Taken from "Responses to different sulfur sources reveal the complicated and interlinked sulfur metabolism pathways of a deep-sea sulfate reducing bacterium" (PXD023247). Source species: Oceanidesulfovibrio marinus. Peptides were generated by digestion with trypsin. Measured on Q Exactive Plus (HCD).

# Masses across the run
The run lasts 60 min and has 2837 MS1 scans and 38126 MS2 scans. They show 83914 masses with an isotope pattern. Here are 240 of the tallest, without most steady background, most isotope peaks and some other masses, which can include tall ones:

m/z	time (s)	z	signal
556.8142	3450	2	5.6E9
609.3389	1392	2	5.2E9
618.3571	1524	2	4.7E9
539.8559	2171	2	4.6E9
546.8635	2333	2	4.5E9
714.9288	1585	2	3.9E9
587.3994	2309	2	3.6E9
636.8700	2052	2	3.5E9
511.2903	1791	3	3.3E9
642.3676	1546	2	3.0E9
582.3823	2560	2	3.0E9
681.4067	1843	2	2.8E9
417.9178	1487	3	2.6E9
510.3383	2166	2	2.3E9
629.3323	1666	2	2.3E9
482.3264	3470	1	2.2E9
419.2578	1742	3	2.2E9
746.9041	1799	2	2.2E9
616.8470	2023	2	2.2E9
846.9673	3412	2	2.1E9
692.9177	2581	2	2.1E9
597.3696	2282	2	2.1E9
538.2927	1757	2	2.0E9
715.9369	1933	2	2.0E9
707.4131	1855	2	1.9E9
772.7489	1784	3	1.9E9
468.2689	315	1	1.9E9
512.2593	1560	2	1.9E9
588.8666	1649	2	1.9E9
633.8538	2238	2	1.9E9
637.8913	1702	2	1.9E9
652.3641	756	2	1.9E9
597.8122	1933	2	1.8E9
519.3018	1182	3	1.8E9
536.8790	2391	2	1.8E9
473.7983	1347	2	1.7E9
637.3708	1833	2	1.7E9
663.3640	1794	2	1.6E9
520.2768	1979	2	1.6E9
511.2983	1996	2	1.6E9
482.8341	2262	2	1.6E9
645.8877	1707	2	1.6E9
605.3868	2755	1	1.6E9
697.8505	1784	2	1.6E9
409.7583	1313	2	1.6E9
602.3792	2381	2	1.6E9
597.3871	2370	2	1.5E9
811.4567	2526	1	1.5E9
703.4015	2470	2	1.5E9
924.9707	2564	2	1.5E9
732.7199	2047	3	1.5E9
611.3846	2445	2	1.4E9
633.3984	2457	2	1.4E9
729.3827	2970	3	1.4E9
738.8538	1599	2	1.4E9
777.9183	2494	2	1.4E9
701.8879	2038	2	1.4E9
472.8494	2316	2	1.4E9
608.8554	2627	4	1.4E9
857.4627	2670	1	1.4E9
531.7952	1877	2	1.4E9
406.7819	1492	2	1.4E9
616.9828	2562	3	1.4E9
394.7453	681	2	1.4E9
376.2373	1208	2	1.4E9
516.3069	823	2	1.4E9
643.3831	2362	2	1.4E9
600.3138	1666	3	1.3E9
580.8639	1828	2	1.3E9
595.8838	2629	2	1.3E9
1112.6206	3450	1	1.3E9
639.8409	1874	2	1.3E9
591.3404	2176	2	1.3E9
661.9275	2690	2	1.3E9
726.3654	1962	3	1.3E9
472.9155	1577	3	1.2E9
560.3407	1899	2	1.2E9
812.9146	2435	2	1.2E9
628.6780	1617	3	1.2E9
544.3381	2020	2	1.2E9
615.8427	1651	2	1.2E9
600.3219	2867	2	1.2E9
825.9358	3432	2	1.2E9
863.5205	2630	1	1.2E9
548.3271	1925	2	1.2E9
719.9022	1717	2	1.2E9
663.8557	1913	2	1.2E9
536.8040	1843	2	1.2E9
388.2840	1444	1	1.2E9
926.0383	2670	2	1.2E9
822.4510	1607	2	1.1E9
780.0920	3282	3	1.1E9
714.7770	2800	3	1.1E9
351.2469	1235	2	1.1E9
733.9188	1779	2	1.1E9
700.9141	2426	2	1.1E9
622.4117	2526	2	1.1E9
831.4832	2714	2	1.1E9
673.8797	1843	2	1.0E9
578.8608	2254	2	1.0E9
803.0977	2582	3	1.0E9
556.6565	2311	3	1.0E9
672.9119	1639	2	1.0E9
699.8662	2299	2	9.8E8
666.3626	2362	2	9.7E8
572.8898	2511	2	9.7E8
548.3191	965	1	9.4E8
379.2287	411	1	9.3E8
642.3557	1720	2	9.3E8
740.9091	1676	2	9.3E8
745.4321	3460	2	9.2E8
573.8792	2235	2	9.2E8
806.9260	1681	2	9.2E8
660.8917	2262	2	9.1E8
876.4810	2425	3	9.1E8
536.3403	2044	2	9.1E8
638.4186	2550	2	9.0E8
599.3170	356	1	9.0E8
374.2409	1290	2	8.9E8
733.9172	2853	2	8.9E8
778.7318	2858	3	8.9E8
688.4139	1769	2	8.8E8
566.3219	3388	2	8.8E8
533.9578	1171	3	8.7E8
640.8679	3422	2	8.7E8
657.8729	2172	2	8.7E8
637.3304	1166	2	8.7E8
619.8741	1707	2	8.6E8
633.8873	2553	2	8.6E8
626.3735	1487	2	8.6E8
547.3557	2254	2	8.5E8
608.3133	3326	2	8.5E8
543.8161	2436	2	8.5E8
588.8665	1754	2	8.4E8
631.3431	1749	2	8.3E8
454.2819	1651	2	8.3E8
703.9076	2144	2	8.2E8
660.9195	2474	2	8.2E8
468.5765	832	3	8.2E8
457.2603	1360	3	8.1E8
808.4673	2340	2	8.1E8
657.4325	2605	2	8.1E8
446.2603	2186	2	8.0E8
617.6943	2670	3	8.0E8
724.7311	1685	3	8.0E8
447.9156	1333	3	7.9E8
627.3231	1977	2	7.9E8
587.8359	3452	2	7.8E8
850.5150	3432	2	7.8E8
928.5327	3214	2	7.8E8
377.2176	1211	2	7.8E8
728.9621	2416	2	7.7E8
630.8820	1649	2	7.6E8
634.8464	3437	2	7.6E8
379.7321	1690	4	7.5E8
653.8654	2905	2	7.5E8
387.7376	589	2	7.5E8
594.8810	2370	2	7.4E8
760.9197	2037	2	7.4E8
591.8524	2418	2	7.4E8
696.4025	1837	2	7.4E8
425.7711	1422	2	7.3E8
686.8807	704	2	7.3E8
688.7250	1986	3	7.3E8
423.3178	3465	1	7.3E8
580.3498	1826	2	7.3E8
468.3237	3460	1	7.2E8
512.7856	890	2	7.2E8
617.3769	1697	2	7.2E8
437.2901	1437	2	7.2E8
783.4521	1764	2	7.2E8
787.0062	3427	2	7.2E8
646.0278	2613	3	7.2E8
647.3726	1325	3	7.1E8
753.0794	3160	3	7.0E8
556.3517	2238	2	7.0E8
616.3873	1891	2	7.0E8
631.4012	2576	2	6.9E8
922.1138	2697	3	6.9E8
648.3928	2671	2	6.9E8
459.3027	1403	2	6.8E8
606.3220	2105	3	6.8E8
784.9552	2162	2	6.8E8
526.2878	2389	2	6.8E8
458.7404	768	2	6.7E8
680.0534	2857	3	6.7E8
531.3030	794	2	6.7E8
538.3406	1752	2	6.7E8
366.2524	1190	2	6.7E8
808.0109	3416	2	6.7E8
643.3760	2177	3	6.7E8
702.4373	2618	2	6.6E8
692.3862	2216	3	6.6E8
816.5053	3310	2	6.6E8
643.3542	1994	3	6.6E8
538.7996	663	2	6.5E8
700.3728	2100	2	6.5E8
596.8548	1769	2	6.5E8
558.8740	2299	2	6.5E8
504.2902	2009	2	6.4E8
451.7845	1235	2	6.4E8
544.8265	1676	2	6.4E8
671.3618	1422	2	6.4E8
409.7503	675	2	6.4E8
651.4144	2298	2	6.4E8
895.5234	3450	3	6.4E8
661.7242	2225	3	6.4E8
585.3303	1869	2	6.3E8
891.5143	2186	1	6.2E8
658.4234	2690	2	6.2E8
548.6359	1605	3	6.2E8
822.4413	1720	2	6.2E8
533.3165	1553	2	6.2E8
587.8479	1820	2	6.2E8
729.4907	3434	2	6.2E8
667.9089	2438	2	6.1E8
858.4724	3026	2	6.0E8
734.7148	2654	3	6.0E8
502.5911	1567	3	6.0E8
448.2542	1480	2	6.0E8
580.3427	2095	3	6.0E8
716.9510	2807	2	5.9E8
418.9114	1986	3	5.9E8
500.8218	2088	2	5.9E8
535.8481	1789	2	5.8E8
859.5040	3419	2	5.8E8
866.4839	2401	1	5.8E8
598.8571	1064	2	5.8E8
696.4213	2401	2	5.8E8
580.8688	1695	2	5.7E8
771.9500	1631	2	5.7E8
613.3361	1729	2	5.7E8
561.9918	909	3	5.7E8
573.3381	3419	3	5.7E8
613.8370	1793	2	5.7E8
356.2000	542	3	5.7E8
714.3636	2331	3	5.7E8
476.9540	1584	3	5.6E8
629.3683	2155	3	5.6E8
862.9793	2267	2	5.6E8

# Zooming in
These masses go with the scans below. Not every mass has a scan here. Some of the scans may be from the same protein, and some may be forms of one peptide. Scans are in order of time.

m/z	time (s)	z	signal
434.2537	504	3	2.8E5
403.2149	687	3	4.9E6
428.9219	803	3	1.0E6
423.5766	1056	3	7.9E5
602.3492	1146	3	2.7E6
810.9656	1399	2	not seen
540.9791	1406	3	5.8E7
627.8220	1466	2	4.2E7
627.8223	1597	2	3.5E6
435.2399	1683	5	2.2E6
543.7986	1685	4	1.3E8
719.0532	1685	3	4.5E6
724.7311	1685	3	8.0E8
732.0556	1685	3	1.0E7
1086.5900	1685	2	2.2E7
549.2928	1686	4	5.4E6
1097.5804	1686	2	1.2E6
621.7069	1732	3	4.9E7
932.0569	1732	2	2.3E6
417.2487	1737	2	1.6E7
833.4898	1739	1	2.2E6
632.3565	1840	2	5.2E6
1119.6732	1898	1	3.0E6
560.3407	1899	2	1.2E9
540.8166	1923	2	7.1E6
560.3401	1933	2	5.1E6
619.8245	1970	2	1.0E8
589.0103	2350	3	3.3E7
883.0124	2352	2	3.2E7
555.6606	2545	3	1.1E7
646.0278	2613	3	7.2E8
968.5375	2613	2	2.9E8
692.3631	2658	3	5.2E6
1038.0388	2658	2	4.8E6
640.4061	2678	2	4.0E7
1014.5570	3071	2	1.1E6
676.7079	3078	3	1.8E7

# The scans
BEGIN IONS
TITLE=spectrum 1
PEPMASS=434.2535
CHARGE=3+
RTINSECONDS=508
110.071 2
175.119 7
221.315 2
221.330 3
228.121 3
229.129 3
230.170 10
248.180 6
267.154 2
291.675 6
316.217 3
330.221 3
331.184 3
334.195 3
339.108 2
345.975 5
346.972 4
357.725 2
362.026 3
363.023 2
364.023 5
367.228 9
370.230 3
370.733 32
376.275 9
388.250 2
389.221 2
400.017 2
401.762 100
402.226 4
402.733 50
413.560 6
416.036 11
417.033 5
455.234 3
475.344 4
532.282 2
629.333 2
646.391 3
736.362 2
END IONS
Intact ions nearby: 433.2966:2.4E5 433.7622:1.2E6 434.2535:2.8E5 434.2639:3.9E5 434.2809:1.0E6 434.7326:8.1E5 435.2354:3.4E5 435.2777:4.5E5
Assignment: [+229.1629]-HPSQM[+15.9949]VK[+229.1629]
Confidence: strong, 90%
Fragment annotation: {"H immonium": 110.071, "whole tag": 230.170, "b3-18^2+": 267.154, "b4-18^2+": 331.184, "b1": 367.228, "y1": 376.275, "y2": 475.344}

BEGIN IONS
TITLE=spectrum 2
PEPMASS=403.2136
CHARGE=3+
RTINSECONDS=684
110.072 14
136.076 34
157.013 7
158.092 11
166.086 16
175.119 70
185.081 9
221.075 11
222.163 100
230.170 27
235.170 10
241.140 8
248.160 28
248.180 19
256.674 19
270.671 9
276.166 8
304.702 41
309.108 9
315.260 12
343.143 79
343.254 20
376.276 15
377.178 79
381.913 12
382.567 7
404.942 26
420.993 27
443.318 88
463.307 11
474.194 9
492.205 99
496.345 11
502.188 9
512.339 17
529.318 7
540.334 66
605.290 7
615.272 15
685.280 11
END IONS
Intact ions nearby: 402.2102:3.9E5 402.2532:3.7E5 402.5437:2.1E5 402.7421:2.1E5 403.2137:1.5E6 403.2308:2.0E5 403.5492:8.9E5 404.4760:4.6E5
Assignment: unidentified

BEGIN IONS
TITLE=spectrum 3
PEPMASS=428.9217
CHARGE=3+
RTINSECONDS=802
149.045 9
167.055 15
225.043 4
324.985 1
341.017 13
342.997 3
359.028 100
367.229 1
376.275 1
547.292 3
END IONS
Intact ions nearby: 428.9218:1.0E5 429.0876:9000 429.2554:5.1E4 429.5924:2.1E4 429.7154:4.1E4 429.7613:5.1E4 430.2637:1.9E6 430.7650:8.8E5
Assignment: [+229.1629]-HPSQMVK[+229.1629]
Confidence: strong, 90%
Fragment annotation: {"b1": 367.229, "y1": 376.275}

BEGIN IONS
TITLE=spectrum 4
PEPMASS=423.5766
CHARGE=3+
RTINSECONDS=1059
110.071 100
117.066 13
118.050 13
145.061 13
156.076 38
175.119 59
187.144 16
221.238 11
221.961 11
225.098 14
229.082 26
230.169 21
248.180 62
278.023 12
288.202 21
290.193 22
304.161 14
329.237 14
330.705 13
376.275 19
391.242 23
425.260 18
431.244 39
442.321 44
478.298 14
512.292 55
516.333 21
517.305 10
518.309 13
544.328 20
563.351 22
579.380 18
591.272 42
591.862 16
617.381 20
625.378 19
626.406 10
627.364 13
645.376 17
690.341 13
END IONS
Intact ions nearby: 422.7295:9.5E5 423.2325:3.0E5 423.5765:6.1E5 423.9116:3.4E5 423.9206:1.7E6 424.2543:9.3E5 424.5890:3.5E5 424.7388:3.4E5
Assignment: [+229.1629]-VIHVSAEER
Confidence: very strong, 99%
Fragment annotation: {"H immonium": 110.071, "y1": 175.119, "whole tag": 230.169, "b3^2+": 290.193, "y2": 304.161, "b1": 329.237, "b2": 442.321, "b3": 579.380, "y5": 591.272, "y6": 690.341}
Probable second peptide in the scan: [+229.1629]-SGGITISHLR (3+), giving y2 288.202, y3 425.260, b3 431.244, y4 512.292, b4 544.328, y5 625.378, b5 645.376

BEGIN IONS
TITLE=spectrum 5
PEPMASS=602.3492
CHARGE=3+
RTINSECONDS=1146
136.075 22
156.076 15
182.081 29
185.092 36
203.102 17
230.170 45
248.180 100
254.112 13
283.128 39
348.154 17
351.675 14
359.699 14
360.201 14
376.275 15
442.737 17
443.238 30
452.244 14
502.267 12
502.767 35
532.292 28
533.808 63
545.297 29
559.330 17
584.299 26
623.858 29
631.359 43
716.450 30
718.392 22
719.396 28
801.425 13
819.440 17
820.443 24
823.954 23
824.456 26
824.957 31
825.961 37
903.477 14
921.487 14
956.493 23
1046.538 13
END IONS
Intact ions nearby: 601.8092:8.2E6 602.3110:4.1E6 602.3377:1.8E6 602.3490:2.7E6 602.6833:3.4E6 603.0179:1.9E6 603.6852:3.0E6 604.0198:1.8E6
Assignment: [+229.1629]-TVEGPGYRPATAK[+229.1629]
Confidence: strong, 90%
Fragment annotation: {"Y immonium": 136.075, "whole tag": 230.170, "y1": 376.275, "b8^2+": 545.297, "b3": 559.330, "y10^2+": 623.858, "y5": 716.450}

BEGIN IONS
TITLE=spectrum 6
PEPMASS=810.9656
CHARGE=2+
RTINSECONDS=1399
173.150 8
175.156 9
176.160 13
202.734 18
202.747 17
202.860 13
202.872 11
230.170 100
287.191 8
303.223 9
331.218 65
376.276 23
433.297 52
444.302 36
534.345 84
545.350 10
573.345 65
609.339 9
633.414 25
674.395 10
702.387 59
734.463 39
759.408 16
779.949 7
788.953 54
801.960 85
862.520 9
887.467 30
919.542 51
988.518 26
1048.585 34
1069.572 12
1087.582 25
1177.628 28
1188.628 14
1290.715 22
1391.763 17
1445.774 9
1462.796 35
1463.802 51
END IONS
Assignment: [+229.1629]-TLEEGQTVTGK[+229.1629]
Confidence: very strong, 99%
Fragment annotation: {"whole tag": 230.170, "a1": 303.223, "b1": 331.218, "y1": 376.276, "y2": 433.297, "b2": 444.302, "y3": 534.345, "a3": 545.350, "b3": 573.345, "y4": 633.414, "a4": 674.395, "b4": 702.387, "y5": 734.463, "b5": 759.408, "precursor-18^2+": 801.960, "y6": 862.520, "b6": 887.467, "y7": 919.542, "b7": 988.518, "y8": 1048.585, "b8-18": 1069.572, "b8": 1087.582, "y9": 1177.628, "b9": 1188.628, "y10": 1290.715}

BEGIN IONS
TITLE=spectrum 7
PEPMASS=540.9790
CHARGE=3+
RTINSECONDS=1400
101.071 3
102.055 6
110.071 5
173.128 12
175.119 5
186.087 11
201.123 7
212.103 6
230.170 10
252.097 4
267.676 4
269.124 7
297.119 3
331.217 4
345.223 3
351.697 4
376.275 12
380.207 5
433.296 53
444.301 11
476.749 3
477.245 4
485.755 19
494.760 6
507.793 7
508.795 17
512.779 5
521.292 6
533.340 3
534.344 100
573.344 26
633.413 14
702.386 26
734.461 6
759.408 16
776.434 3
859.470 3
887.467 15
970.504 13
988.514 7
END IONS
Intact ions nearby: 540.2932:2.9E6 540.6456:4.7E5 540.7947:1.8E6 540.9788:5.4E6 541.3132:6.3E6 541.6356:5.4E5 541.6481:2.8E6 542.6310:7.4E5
Same neutral mass as scan 6, in a different charge state and at about the same time. The peaks in common include scan 6's b5, b6, b7, y1, y2, y3, y4 and y5.
Assignment: [+229.1629]-TLEEGQTVTGK[+229.1629]
Confidence: very strong, 99%
Fragment annotation: {"Q immonium": 101.071, "E immonium": 102.055, "internal TV-28": 173.128, "internal GQ": 186.087, "internal TV": 201.123, "whole tag": 230.170, "y3^2+": 267.676, "b1": 331.217, "y1": 376.275, "y2": 433.296, "b2": 444.301, "y3": 534.344, "b3": 573.344, "y4": 633.413, "b4": 702.386, "y5": 734.461, "b5": 759.408, "a6": 859.470, "b6": 887.467, "b7-18": 970.504, "b7": 988.514}

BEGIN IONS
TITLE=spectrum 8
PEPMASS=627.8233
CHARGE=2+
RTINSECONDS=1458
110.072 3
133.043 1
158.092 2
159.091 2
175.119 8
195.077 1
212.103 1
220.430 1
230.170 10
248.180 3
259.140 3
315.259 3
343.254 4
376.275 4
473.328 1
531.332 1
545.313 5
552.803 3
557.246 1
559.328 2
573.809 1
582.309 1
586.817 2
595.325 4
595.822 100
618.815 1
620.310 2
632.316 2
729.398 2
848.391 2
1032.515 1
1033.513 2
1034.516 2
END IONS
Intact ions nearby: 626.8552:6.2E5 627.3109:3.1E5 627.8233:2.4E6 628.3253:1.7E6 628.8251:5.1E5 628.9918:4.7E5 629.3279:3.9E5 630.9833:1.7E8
Assignment: [+229.1629]-ISEM[+15.9949]SWTR
Confidence: weak, 45%
Fragment annotation: {"y1-17": 158.092, "W immonium": 159.091, "y1": 175.119, "whole tag": 230.170, "y2-17": 259.140, "a1": 315.259, "b1": 343.254, "a3": 531.332, "b3": 559.328, "precursor-64^2+": 595.822, "precursor-18^2+": 618.815, "y5-64": 632.316, "b5-64": 729.398, "y7-64": 848.391}

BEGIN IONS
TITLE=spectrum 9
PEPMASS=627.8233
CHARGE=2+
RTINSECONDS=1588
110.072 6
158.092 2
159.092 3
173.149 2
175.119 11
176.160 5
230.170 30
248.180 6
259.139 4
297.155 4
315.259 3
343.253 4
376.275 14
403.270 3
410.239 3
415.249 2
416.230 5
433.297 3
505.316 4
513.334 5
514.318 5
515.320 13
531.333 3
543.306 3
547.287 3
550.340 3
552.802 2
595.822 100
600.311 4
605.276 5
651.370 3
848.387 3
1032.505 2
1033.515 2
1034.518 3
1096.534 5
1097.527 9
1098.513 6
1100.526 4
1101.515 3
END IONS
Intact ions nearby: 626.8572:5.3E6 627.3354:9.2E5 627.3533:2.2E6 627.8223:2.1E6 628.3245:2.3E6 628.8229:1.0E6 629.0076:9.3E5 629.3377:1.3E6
Assignment: [+229.1629]-ISEM[+15.9949]SWTR
Confidence: very weak, 35%
Fragment annotation: {"y1-17": 158.092, "W immonium": 159.092, "y1": 175.119, "whole tag": 230.170, "y2-17": 259.139, "a1": 315.259, "b1": 343.253, "a3": 531.333, "precursor-64^2+": 595.822, "y7-64": 848.387}

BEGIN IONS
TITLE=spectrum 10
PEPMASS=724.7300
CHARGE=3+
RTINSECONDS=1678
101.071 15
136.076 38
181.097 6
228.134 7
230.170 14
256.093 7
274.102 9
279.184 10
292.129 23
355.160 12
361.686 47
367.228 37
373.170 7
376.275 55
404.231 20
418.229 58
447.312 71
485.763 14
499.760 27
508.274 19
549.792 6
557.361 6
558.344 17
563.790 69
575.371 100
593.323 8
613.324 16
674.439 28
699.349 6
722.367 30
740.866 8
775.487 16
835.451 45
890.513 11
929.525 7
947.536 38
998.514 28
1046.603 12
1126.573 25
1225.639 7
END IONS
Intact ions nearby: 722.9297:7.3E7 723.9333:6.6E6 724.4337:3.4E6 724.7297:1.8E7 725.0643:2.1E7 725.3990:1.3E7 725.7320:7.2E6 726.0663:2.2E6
Assignment: [+229.1629]-HPEEIYQVGDTVQAK[+229.1629]
Confidence: very strong, 99%
Fragment annotation: {"Q immonium": 101.071, "Y immonium": 136.076, "internal QV": 228.134, "whole tag": 230.170, "internal GDT-18": 256.093, "internal GDT": 274.102, "internal YQ": 292.129, "b4^2+": 361.686, "b1": 367.228, "internal VGDT": 373.170, "y1": 376.275, "b5^2+": 418.229, "y2": 447.312, "b6^2+": 499.760, "y3-18": 557.361, "y3-17": 558.344, "b7^2+": 563.790, "y3": 575.371, "b3": 593.323, "b8^2+": 613.324, "y4": 674.439, "b10^2+": 699.349, "b4": 722.367, "b11-18^2+": 740.866, "y5": 775.487, "b5": 835.451, "y6": 890.513, "y7-18": 929.525, "y7": 947.536, "b6": 998.514, "y8": 1046.603, "b7": 1126.573, "b8": 1225.639}

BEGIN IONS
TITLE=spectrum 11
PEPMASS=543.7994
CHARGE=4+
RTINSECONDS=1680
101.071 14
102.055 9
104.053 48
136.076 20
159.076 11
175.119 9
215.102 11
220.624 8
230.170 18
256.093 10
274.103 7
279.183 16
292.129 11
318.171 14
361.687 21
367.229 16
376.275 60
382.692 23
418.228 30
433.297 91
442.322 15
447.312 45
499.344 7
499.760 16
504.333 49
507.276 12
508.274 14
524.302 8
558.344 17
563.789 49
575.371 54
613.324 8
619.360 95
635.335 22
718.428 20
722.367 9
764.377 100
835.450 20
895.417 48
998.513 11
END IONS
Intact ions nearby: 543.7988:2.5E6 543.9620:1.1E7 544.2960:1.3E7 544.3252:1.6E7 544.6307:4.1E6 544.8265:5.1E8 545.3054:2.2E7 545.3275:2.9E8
Same neutral mass as scan 10, in a different charge state and at about the same time. The peaks in common include scan 10's b5^2+, b6, b6^2+, b7^2+, b8^2+, y1, y2 and y3.
Assignment: [+229.1629]-HPEEIYQVGDTVQAK[+229.1629]
Confidence: very strong, 99%
Fragment annotation: {"Q immonium": 101.071, "E immonium": 102.055, "Y immonium": 136.076, "whole tag": 230.170, "internal GDT-18": 256.093, "internal GDT": 274.103, "b4^2+": 361.687, "b1": 367.229, "y1": 376.275, "b5^2+": 418.228, "y2": 447.312, "b6^2+": 499.760, "y3-17": 558.344, "b7^2+": 563.789, "y3": 575.371, "b8^2+": 613.324, "b4": 722.367, "b5": 835.450, "b6": 998.513}

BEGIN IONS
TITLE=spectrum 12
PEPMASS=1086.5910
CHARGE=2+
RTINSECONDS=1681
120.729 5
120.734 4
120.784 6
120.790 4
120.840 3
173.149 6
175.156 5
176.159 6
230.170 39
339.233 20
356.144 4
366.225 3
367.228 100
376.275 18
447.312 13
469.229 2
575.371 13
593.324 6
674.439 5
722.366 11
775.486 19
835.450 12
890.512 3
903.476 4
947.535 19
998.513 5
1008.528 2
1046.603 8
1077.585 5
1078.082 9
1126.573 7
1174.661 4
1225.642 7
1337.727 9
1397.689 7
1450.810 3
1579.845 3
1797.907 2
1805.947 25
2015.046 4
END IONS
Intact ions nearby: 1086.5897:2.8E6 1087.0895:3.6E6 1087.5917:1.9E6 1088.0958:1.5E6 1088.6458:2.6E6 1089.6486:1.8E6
The same neutral mass as scan 10, in a different charge state and at about the same time. The peaks in common include scan 10's y1, y2, y3, y4, y5, y6, y7 and y8.
Assignment: [+229.1629]-HPEEIYQVGDTVQAK[+229.1629]
Confidence: very strong, 99%
Fragment annotation: {"whole tag": 230.170, "a1": 339.233, "internal PEE": 356.144, "b1": 367.228, "y1": 376.275, "y2": 447.312, "internal PEEI": 469.229, "y3": 575.371, "b3": 593.324, "y4": 674.439, "b4": 722.366, "y5": 775.486, "b5": 835.450, "y6": 890.512, "y14^2+": 903.476, "y7": 947.535, "b6": 998.513, "y8": 1046.603, "precursor-18^2+": 1077.585, "precursor-17^2+": 1078.082, "b7": 1126.573, "y9": 1174.661, "b8": 1225.642, "y10": 1337.727, "b10": 1397.689, "y11": 1450.810, "y12": 1579.845, "y14": 1805.947}

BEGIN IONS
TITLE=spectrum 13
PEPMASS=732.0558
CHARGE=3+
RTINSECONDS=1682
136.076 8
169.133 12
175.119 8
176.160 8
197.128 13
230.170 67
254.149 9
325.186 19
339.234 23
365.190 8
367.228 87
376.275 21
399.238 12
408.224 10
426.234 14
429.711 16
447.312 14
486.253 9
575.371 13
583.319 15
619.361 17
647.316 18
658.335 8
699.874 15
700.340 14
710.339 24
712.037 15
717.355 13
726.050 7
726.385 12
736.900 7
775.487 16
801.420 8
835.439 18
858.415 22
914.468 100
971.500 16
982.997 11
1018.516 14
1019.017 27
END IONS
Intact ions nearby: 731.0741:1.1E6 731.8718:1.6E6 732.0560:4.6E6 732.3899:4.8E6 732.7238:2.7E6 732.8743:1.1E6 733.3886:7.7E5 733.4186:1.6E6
Relative to scan 11, this peptide measures about 21.98 Da heavier. Recurring here: that scan's b1, y1, y2 and y3.
Assignment: [+229.1629]-HPEEIYQVGDTVQAK[+229.1629] with a sodium ion in place of a proton (+21.982 Da); the site is not settled
Confidence: strong, 90%
Fragment annotation: {"Y immonium": 136.076, "whole tag": 230.170, "a1": 339.234, "b1": 367.228, "y1": 376.275, "y2": 447.312, "y3": 575.371, "b10^2+": 710.339, "precursor-18^3+": 726.050, "precursor-17^3+": 726.385, "y11^2+": 736.900, "y5": 775.487, "y12^2+": 801.420, "y14^2+": 914.468}

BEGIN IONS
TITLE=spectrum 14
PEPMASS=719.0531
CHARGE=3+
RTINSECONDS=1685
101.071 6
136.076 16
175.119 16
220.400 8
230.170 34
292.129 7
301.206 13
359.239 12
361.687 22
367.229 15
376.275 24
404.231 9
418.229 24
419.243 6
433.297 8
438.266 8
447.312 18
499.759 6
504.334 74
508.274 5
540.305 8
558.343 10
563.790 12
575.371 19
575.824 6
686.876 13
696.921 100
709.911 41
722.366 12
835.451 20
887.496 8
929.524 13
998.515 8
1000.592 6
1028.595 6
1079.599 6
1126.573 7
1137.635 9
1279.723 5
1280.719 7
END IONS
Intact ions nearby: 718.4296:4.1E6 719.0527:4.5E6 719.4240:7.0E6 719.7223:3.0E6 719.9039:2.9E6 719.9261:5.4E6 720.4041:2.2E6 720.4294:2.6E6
Assignment: unassigned

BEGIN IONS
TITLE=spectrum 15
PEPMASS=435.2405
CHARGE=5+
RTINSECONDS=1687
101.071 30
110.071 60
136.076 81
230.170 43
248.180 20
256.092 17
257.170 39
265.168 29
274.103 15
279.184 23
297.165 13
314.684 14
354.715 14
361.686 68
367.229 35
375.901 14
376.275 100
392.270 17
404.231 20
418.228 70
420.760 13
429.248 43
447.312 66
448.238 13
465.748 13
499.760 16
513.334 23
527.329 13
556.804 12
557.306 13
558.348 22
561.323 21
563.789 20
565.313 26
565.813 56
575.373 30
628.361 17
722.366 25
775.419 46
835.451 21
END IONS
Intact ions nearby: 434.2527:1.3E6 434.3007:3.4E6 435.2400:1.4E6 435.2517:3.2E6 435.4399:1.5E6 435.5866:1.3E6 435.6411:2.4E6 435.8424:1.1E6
Same neutral mass as scan 12, at another charge and at about the same time. The peaks in common include scan 12's b1, b4, b5, y1, y2 and y3.
Assignment: [+229.1629]-HPEEIYQVGDTVQAK[+229.1629]
Confidence: very strong, 99%
Fragment annotation: {"Q immonium": 101.071, "H immonium": 110.071, "Y immonium": 136.076, "whole tag": 230.170, "internal GDT-18": 256.092, "internal GDT": 274.103, "b3^2+": 297.165, "b4^2+": 361.686, "b1": 367.229, "y1": 376.275, "b5^2+": 418.228, "y2": 447.312, "b6^2+": 499.760, "y3-17": 558.348, "b7^2+": 563.789, "y3": 575.373, "b4": 722.366, "b5": 835.451}

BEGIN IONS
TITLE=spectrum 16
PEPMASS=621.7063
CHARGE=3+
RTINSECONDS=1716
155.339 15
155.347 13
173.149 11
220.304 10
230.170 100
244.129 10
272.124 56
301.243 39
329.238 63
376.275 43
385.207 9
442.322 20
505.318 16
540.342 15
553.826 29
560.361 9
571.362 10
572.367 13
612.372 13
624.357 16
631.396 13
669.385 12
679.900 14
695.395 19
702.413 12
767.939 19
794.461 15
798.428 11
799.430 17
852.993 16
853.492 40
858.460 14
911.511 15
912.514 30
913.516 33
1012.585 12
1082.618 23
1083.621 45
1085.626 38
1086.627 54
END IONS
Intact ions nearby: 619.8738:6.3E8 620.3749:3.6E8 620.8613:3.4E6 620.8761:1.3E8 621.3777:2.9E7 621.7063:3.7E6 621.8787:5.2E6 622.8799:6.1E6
Assignment: [+229.1629]-VLTVDK[+229.1629]EN[+0.9840]EK[+229.1629]
Confidence: strong, 95%
Fragment annotation: {"whole tag": 230.170, "a1": 301.243, "b1": 329.238, "y1": 376.275, "b2": 442.322, "y2": 505.318, "y5^2+": 553.826, "b8^2+": 679.900, "y9^2+": 767.939}

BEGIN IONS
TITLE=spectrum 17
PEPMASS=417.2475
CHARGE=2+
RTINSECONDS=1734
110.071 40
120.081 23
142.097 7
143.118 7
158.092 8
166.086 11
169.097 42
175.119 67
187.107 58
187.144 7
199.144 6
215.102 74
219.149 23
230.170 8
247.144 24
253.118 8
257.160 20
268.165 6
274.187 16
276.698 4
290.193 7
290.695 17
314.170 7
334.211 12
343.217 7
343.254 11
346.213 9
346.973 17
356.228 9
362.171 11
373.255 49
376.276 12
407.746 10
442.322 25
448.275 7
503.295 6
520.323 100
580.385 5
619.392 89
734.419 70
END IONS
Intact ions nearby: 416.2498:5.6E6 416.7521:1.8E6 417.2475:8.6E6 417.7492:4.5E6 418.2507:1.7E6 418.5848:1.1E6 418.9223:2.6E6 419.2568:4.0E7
Assignment: VDVFVVR
Confidence: very strong, 99%
Fragment annotation: {"F immonium": 120.081, "y1-17": 158.092, "y1": 175.119, "a2": 187.107, "internal VV": 199.144, "b2": 215.102, "internal VF-28": 219.149, "internal VF": 247.144, "y2-17": 257.160, "y2": 274.187, "b3": 314.170, "internal VFV": 346.213, "y3-17": 356.228, "internal DVF": 362.171, "y3": 373.255, "y4-17": 503.295, "y4": 520.323, "y5": 619.392, "y6": 734.419}

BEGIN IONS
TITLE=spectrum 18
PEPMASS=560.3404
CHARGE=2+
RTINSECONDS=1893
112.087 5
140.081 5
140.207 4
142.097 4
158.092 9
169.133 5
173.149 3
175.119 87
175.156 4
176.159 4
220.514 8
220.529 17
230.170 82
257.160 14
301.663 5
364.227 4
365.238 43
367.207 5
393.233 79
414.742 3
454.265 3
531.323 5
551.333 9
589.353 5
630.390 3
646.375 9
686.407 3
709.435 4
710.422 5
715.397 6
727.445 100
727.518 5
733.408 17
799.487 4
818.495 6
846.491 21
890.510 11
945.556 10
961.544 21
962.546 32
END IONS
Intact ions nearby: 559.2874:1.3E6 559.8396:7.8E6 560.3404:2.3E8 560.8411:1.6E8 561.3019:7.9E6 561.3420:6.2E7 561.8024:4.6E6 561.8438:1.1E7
Assignment: [+229.1629]-YPVGSLVR
Confidence: very strong, 99%
Fragment annotation: {"R-17 immonium": 112.087, "y1-17": 158.092, "y1": 175.119, "whole tag": 230.170, "y2-17": 257.160, "y7^2+": 364.227, "a1": 365.238, "b1": 393.233, "internal PVGSL": 454.265, "y5": 531.323, "precursor-18^2+": 551.333, "b3": 589.353, "y6": 630.390, "b4": 646.375, "y7-18": 709.435, "y7-17": 710.422, "b5-18": 715.397, "y7": 727.445, "b5": 733.408, "a6": 818.495, "b6": 846.491, "b7": 945.556}

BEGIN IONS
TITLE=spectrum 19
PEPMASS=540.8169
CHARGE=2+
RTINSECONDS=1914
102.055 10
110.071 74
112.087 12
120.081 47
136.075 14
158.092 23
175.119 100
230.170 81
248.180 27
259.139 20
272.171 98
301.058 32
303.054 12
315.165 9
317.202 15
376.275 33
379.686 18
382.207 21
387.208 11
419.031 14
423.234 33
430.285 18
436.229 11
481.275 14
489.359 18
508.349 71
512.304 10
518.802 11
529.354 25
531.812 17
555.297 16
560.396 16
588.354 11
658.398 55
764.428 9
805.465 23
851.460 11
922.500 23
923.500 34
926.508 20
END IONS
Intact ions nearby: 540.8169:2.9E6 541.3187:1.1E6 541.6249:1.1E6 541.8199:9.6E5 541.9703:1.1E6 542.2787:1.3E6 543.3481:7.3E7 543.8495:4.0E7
Assignment: [+229.1629]-SLVEFTR
Confidence: very strong, 99%
Fragment annotation: {"E immonium": 102.055, "R-17 immonium": 112.087, "F immonium": 120.081, "y1-17": 158.092, "y1": 175.119, "whole tag": 230.170, "y2-17": 259.139, "b1": 317.202, "y3": 423.234, "b2": 430.285, "b3": 529.354, "precursor-18^2+": 531.812, "b4": 658.398, "y6": 764.428, "b5": 805.465}

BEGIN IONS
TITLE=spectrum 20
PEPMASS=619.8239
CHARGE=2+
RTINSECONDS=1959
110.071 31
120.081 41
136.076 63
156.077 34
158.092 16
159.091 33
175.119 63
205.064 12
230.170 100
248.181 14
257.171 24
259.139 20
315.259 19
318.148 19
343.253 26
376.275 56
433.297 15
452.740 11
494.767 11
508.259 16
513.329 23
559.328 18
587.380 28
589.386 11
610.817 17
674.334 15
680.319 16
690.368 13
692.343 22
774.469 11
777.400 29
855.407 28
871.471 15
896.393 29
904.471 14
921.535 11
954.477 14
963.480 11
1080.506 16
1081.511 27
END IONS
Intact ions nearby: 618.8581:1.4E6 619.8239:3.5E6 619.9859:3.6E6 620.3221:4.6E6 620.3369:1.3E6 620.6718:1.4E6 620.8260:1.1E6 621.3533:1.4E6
Assignment: [+229.1629]-ISEMSWTR
Confidence: very strong, 99%
Fragment annotation: {"y1-17": 158.092, "W immonium": 159.091, "y1": 175.119, "whole tag": 230.170, "y2-17": 259.139, "a1": 315.259, "b1": 343.253, "b3": 559.328, "precursor-18^2+": 610.817, "y5": 680.319, "b4": 690.368, "b5": 777.400, "y7": 896.393, "b6": 963.480}

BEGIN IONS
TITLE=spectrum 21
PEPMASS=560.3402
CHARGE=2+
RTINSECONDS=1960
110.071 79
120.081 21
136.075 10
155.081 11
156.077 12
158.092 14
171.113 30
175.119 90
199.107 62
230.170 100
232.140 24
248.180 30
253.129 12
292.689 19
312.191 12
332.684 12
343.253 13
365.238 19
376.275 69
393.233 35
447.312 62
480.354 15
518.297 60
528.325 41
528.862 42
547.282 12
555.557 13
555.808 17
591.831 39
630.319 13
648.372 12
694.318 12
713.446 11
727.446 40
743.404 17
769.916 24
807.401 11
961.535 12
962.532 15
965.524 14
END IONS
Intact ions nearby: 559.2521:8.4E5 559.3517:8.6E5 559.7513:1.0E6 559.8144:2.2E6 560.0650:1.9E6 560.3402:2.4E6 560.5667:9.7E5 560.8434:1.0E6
Same precursor as scan 18. Shared peaks include that scan's b1, y1 and y7.
Assignment: [+229.1629]-YPVGSLVR
Confidence: strong, 90%
Fragment annotation: {"Y immonium": 136.075, "y1-17": 158.092, "y1": 175.119, "whole tag": 230.170, "a1": 365.238, "b1": 393.233, "y7": 727.446}

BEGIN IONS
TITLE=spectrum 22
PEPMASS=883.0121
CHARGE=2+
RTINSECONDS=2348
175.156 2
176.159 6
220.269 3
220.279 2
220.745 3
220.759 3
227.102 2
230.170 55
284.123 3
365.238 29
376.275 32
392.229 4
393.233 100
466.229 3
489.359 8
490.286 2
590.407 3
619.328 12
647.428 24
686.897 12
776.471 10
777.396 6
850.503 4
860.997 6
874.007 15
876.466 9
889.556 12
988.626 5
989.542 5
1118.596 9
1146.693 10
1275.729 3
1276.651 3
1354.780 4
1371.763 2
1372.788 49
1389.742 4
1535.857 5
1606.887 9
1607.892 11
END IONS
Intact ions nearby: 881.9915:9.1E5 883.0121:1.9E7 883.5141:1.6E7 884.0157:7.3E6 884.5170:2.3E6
Assignment: [+229.1629]-YPEGTVLEGTIK[+229.1629]
Confidence: very strong, 99%
Fragment annotation: {"internal PE": 227.102, "whole tag": 230.170, "internal PEG": 284.123, "a1": 365.238, "y1": 376.275, "b1": 393.233, "y2": 489.359, "b2": 490.286, "y3": 590.407, "b3": 619.328, "y4": 647.428, "y11^2+": 686.897, "y5": 776.471, "b5": 777.396, "precursor-18^2+": 874.007, "b6": 876.466, "y6": 889.556, "y7": 988.626, "b7": 989.542, "b8": 1118.596, "y9": 1146.693, "y10": 1275.729, "b10": 1276.651, "y11-18": 1354.780, "y11": 1372.788, "b11": 1389.742}

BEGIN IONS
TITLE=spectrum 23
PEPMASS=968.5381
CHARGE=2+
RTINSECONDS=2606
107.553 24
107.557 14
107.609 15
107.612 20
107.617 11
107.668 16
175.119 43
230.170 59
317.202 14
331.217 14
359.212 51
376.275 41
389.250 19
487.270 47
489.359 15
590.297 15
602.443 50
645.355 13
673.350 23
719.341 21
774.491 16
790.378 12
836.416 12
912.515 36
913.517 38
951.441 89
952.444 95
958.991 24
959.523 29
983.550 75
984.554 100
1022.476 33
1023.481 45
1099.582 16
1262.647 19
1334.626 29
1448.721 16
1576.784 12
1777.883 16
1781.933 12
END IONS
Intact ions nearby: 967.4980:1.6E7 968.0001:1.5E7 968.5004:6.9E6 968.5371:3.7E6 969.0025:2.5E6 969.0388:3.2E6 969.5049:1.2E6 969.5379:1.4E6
Assignment: [+229.1629]-SSGEEAGTTLGDLLK[+229.1629]
Confidence: very strong, 99%
Fragment annotation: {"whole tag": 230.170, "b1": 317.202, "y1": 376.275, "y2": 489.359, "b4": 590.297, "y3": 602.443, "b5": 719.341, "y5": 774.491, "b6": 790.378, "precursor-18^2+": 959.523, "b12": 1334.626}
Probable second peptide in the scan: [+229.1629]-EQWYDAPPSLETLR (2+), giving y1 175.119, y3 389.250, b2 487.270, b3 673.350, b4 836.416, y8 912.515, b5 951.441, y9 983.550, b6 1022.476

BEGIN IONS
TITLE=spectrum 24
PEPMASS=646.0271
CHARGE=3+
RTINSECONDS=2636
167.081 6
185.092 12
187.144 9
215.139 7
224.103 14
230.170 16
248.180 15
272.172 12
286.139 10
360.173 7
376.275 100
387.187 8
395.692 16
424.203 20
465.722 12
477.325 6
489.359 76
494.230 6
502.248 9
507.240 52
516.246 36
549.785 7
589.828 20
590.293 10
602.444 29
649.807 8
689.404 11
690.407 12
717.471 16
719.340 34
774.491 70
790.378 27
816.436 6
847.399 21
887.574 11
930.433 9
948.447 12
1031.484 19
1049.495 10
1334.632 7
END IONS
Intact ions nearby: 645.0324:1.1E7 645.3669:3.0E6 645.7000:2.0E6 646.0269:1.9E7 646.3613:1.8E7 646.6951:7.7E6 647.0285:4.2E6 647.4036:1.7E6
Same neutral mass as scan 23, in a different charge state. Shared peaks include scan 23's b4, b5, b6, b12, y1, y2, y3 and y5.
Assignment: [+229.1629]-SSGEEAGTTLGDLLK[+229.1629]
Confidence: very strong, 99%
Fragment annotation: {"internal TL-28": 187.144, "internal TL": 215.139, "whole tag": 230.170, "internal LGD": 286.139, "y1": 376.275, "internal TLGD": 387.187, "y2": 489.359, "b4": 590.293, "y3": 602.444, "y4": 717.471, "b5": 719.340, "y5": 774.491, "b6": 790.378, "b7": 847.399, "y6": 887.574, "b8-18": 930.433, "b8": 948.447, "b9-18": 1031.484, "b9": 1049.495, "b12": 1334.632}

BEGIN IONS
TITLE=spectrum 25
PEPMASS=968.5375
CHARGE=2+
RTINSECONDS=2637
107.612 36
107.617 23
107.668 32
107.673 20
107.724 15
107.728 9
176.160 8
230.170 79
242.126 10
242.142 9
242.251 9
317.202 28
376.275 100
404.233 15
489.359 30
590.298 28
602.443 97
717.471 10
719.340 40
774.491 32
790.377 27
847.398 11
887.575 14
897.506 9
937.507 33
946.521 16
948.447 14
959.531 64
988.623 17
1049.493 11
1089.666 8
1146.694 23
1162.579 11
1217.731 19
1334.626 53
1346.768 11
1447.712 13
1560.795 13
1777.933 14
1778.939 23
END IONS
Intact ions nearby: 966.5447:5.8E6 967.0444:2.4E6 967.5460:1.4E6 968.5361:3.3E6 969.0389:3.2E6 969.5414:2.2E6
The same neutral mass as scan 24, at another charge and at about the same time. The peaks in common include scan 24's b9, b12, y1, y2, y3, y4, y5 and y6.
Assignment: [+229.1629]-SSGEEAGTTLGDLLK[+229.1629]
Confidence: very strong, 99%
Fragment annotation: {"whole tag": 230.170, "b1": 317.202, "y1": 376.275, "b2": 404.233, "y2": 489.359, "b4": 590.298, "y3": 602.443, "y4": 717.471, "b5": 719.340, "y5": 774.491, "b6": 790.377, "b7": 847.398, "y6": 887.575, "b8": 948.447, "precursor-18^2+": 959.531, "y7": 988.623, "b9": 1049.493, "y8": 1089.666, "y9": 1146.694, "b10": 1162.579, "y10": 1217.731, "b12": 1334.626, "y11": 1346.768, "b13": 1447.712, "b14": 1560.795}

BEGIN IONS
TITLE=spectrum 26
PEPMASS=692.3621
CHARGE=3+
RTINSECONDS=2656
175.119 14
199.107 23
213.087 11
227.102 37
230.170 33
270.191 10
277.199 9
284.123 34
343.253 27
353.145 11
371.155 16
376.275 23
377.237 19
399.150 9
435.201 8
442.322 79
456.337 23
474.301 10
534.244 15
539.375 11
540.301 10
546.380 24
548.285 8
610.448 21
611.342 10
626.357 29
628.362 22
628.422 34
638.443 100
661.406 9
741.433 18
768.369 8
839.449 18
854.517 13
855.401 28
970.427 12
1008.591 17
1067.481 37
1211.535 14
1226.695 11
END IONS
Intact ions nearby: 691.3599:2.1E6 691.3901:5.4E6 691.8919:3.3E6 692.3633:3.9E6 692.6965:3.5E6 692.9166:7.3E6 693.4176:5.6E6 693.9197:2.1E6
Assignment: [+229.1629]-LVPVPEGSPDSGYIMER
Confidence: very strong, 99%
Fragment annotation: {"y1": 175.119, "internal PE-28": 199.107, "internal PD": 213.087, "internal PE": 227.102, "whole tag": 230.170, "internal PEG": 284.123, "b1": 343.253, "internal PEGS": 371.155, "y3": 435.201, "b2": 442.322, "y9^2+": 534.244, "b3": 539.375, "y4": 548.285, "a4": 610.448, "b4": 638.443, "y6": 768.369, "y7": 855.401, "y8": 970.427, "b8": 1008.591, "y9": 1067.481, "y11": 1211.535}
Probable second peptide in the scan: [+229.1629]-FYAIDAVK[+229.1629] (2+), giving y1 376.275, b2 540.301, y3 546.380, b3 611.342, y4 661.406, b5 839.449

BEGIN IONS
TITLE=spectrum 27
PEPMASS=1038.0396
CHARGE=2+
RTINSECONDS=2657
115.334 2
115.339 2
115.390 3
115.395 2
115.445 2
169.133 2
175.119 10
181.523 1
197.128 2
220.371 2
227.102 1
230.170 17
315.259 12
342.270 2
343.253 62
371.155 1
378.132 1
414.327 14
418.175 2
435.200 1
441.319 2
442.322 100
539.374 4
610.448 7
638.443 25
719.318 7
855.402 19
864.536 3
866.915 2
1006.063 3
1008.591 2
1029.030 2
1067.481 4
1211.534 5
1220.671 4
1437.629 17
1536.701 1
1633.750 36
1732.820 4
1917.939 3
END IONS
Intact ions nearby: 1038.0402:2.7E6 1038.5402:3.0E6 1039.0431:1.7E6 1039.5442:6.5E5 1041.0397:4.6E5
Same neutral mass as scan 26, at another charge and at about the same time. Recurring here: that scan's b3, b4, b8, y1, y3, y7, y9 and y11.
Assignment: [+229.1629]-LVPVPEGSPDSGYIMER
Confidence: very strong, 99%
Fragment annotation: {"internal VP-28": 169.133, "y1": 175.119, "internal VP": 197.128, "internal PE": 227.102, "whole tag": 230.170, "a1": 315.259, "b1": 343.253, "internal PEGS": 371.155, "a2": 414.327, "y3-17": 418.175, "y3": 435.200, "b2": 442.322, "b3": 539.374, "a4": 610.448, "b4": 638.443, "y13^2+": 719.318, "y7": 855.402, "b6": 864.536, "y16^2+": 866.915, "b8": 1008.591, "precursor-18^2+": 1029.030, "y9": 1067.481, "y11": 1211.534, "b10": 1220.671, "y13": 1437.629, "y14": 1536.701, "y15": 1633.750, "y16": 1732.820}

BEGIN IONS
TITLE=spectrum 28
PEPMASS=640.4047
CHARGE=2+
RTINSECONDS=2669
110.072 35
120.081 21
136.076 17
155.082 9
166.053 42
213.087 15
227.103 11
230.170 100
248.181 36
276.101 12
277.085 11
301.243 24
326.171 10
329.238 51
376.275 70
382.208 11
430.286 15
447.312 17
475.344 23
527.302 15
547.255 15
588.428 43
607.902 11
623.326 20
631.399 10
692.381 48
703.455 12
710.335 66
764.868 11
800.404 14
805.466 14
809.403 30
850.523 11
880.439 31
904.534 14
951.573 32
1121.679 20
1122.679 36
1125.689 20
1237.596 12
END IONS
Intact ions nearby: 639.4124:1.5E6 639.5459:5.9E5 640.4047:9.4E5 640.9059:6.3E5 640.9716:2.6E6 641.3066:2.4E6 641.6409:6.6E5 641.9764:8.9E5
Assignment: [+229.1629]-VTFDIVK[+229.1629]
Confidence: very strong, 99%
Fragment annotation: {"F immonium": 120.081, "whole tag": 230.170, "a1": 301.243, "b1": 329.238, "y1": 376.275, "b2": 430.286, "y2": 475.344, "y3": 588.428, "precursor-18^2+": 631.399, "b4": 692.381, "y4": 703.455, "b5": 805.466, "y5": 850.523, "b6": 904.534, "y6": 951.573}

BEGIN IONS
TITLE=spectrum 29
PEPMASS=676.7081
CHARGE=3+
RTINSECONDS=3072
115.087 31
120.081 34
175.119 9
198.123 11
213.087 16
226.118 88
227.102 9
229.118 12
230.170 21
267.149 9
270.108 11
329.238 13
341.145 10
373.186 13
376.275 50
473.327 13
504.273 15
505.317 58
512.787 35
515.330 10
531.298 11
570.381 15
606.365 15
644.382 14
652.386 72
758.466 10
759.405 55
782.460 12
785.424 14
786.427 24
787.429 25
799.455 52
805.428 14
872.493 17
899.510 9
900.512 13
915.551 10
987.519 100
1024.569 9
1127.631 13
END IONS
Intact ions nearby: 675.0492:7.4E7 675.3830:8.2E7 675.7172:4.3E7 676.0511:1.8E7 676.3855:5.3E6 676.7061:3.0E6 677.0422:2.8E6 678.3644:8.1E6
Assignment: [+229.1629]-QLVPDPWEDITEK[+229.1629]
Confidence: strong, 90%
Fragment annotation: {"whole tag": 230.170, "y1": 376.275, "y2": 505.317, "b3": 570.381, "y3": 606.365, "b5": 782.460}

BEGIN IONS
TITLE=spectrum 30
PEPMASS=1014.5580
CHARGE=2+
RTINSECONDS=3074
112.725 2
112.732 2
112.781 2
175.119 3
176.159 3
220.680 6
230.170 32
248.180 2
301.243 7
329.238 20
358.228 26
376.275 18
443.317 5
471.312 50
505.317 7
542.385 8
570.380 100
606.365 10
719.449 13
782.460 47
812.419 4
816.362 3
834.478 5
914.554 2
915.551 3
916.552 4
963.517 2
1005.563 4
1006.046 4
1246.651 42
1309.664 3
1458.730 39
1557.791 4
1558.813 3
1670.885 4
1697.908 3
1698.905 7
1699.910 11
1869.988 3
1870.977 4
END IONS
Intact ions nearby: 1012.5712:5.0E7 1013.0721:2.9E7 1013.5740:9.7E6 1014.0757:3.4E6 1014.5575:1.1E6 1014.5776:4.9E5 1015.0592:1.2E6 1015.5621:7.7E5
The same neutral mass as scan 29, in a different charge state and at about the same time. Shared peaks include that scan's b3, b5, y1, y2 and y3.
Assignment: [+229.1629]-QLVPDPWEDITEK[+229.1629]
Confidence: very strong, 99%
Fragment annotation: {"whole tag": 230.170, "b1": 358.228, "y1": 376.275, "a2": 443.317, "b2": 471.312, "y2": 505.317, "a3": 542.385, "b3": 570.380, "y3": 606.365, "y4": 719.449, "b5": 782.460, "y5": 834.478, "y6": 963.517, "precursor-17^2+": 1006.046, "y8": 1246.651, "b9": 1309.664, "y10": 1458.730, "y11": 1557.791, "y12": 1670.885}

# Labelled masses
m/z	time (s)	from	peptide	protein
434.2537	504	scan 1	[+229.1629]-HPSQM[+15.9949]VK[+229.1629]	Small ribosomal subunit protein bS1 (A0A6P1ZKT8)
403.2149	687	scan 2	no label	-
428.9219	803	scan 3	[+229.1629]-HPSQMVK[+229.1629]	Small ribosomal subunit protein bS1 (A0A6P1ZKT8)
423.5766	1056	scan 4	[+229.1629]-VIHVSAEER	Small ribosomal subunit protein bS1 (A0A6P1ZKT8)
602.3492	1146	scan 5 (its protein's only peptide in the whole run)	[+229.1629]-TVEGPGYRPATAK[+229.1629]	rsmD (rests on one peptide)
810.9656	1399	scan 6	[+229.1629]-TLEEGQTVTGK[+229.1629]	Small ribosomal subunit protein bS1 (A0A6P1ZKT8)
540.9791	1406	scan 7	[+229.1629]-TLEEGQTVTGK[+229.1629]	Small ribosomal subunit protein bS1 (A0A6P1ZKT8)
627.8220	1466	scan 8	[+229.1629]-ISEM[+15.9949]SWTR (only a guess)	Small ribosomal subunit protein bS1 (A0A6P1ZKT8), if the peptide is right
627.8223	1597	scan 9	[+229.1629]-ISEM[+15.9949]SWTR (only a guess)	Small ribosomal subunit protein bS1 (A0A6P1ZKT8), if the peptide is right
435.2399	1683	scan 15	[+229.1629]-HPEEIYQVGDTVQAK[+229.1629]	Small ribosomal subunit protein bS1 (A0A6P1ZKT8)
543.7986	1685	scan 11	[+229.1629]-HPEEIYQVGDTVQAK[+229.1629]	Small ribosomal subunit protein bS1 (A0A6P1ZKT8)
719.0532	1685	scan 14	no label	-
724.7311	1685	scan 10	[+229.1629]-HPEEIYQVGDTVQAK[+229.1629]	Small ribosomal subunit protein bS1 (A0A6P1ZKT8)
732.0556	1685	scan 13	[+229.1629]-HPEEIYQVGDTVQAK[+229.1629] plus a sodium ion in place of a proton (+21.982 Da), site not determined	Small ribosomal subunit protein bS1 (A0A6P1ZKT8)
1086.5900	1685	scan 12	[+229.1629]-HPEEIYQVGDTVQAK[+229.1629]	Small ribosomal subunit protein bS1 (A0A6P1ZKT8)
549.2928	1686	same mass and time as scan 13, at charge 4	[+229.1629]-HPEEIYQVGDTVQAK[+229.1629] with a sodium ion in place of a proton (+21.982 Da); the site is not settled	Small ribosomal subunit protein bS1 (A0A6P1ZKT8)
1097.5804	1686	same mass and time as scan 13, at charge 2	[+229.1629]-HPEEIYQVGDTVQAK[+229.1629] plus a sodium ion in place of a proton (+21.982 Da), site not determined	Small ribosomal subunit protein bS1 (A0A6P1ZKT8)
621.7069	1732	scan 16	[+229.1629]-VLTVDK[+229.1629]EN[+0.9840]EK[+229.1629]	Small ribosomal subunit protein bS1 (A0A6P1ZKT8)
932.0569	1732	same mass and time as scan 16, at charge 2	[+229.1629]-VLTVDK[+229.1629]EN[+0.9840]EK[+229.1629]	Small ribosomal subunit protein bS1 (A0A6P1ZKT8)
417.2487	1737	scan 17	VDVFVVR	Small ribosomal subunit protein bS1 (A0A6P1ZKT8)
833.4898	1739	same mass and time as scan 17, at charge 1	VDVFVVR	Small ribosomal subunit protein bS1 (A0A6P1ZKT8)
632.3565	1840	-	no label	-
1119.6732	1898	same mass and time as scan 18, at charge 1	[+229.1629]-YPVGSLVR	Small ribosomal subunit protein bS1 (A0A6P1ZKT8)
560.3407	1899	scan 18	[+229.1629]-YPVGSLVR	Small ribosomal subunit protein bS1 (A0A6P1ZKT8)
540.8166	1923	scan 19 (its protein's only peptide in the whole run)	[+229.1629]-SLVEFTR	lgt (rests on one peptide)
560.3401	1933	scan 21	[+229.1629]-YPVGSLVR	Small ribosomal subunit protein bS1 (A0A6P1ZKT8)
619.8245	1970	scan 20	[+229.1629]-ISEMSWTR	Small ribosomal subunit protein bS1 (A0A6P1ZKT8)
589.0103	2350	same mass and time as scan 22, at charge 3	[+229.1629]-YPEGTVLEGTIK[+229.1629]	Small ribosomal subunit protein bS1 (A0A6P1ZKT8)
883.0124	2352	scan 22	[+229.1629]-YPEGTVLEGTIK[+229.1629]	Small ribosomal subunit protein bS1 (A0A6P1ZKT8)
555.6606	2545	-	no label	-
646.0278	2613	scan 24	[+229.1629]-SSGEEAGTTLGDLLK[+229.1629]	Small ribosomal subunit protein bS1 (A0A6P1ZKT8)
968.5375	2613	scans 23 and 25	[+229.1629]-SSGEEAGTTLGDLLK[+229.1629]	Small ribosomal subunit protein bS1 (A0A6P1ZKT8)
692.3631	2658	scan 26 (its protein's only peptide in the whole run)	[+229.1629]-LVPVPEGSPDSGYIMER	DNA-binding response regulator (A0A6P1ZCJ0) (rests on one peptide)
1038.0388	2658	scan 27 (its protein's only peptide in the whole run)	[+229.1629]-LVPVPEGSPDSGYIMER	DNA-binding response regulator (A0A6P1ZCJ0) (rests on one peptide)
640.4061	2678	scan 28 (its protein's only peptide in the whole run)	[+229.1629]-VTFDIVK[+229.1629]	Uncharacterized protein (A0ABX6NLU4) (rests on one peptide)
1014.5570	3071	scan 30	[+229.1629]-QLVPDPWEDITEK[+229.1629]	Small ribosomal subunit protein bS1 (A0A6P1ZKT8)
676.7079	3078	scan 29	[+229.1629]-QLVPDPWEDITEK[+229.1629]	Small ribosomal subunit protein bS1 (A0A6P1ZKT8)

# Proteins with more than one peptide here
- Scans 1, 3, 4, 6, 7, 10, 11, 12, 13, 15, 16, 17, 18, 20, 21, 22, 23, 24, 25, 29 and 30: 11 peptides of Small ribosomal subunit protein bS1 (DQK91_03295, A0A6P1ZKT8). These scans cover residues 84-90, 204-214, 277-289, 322-329, 333-339, 377-388, 420-444, 464-471, 521-529 and 552-566 of its 575 residues. Scans 8 and 9 may belong here too.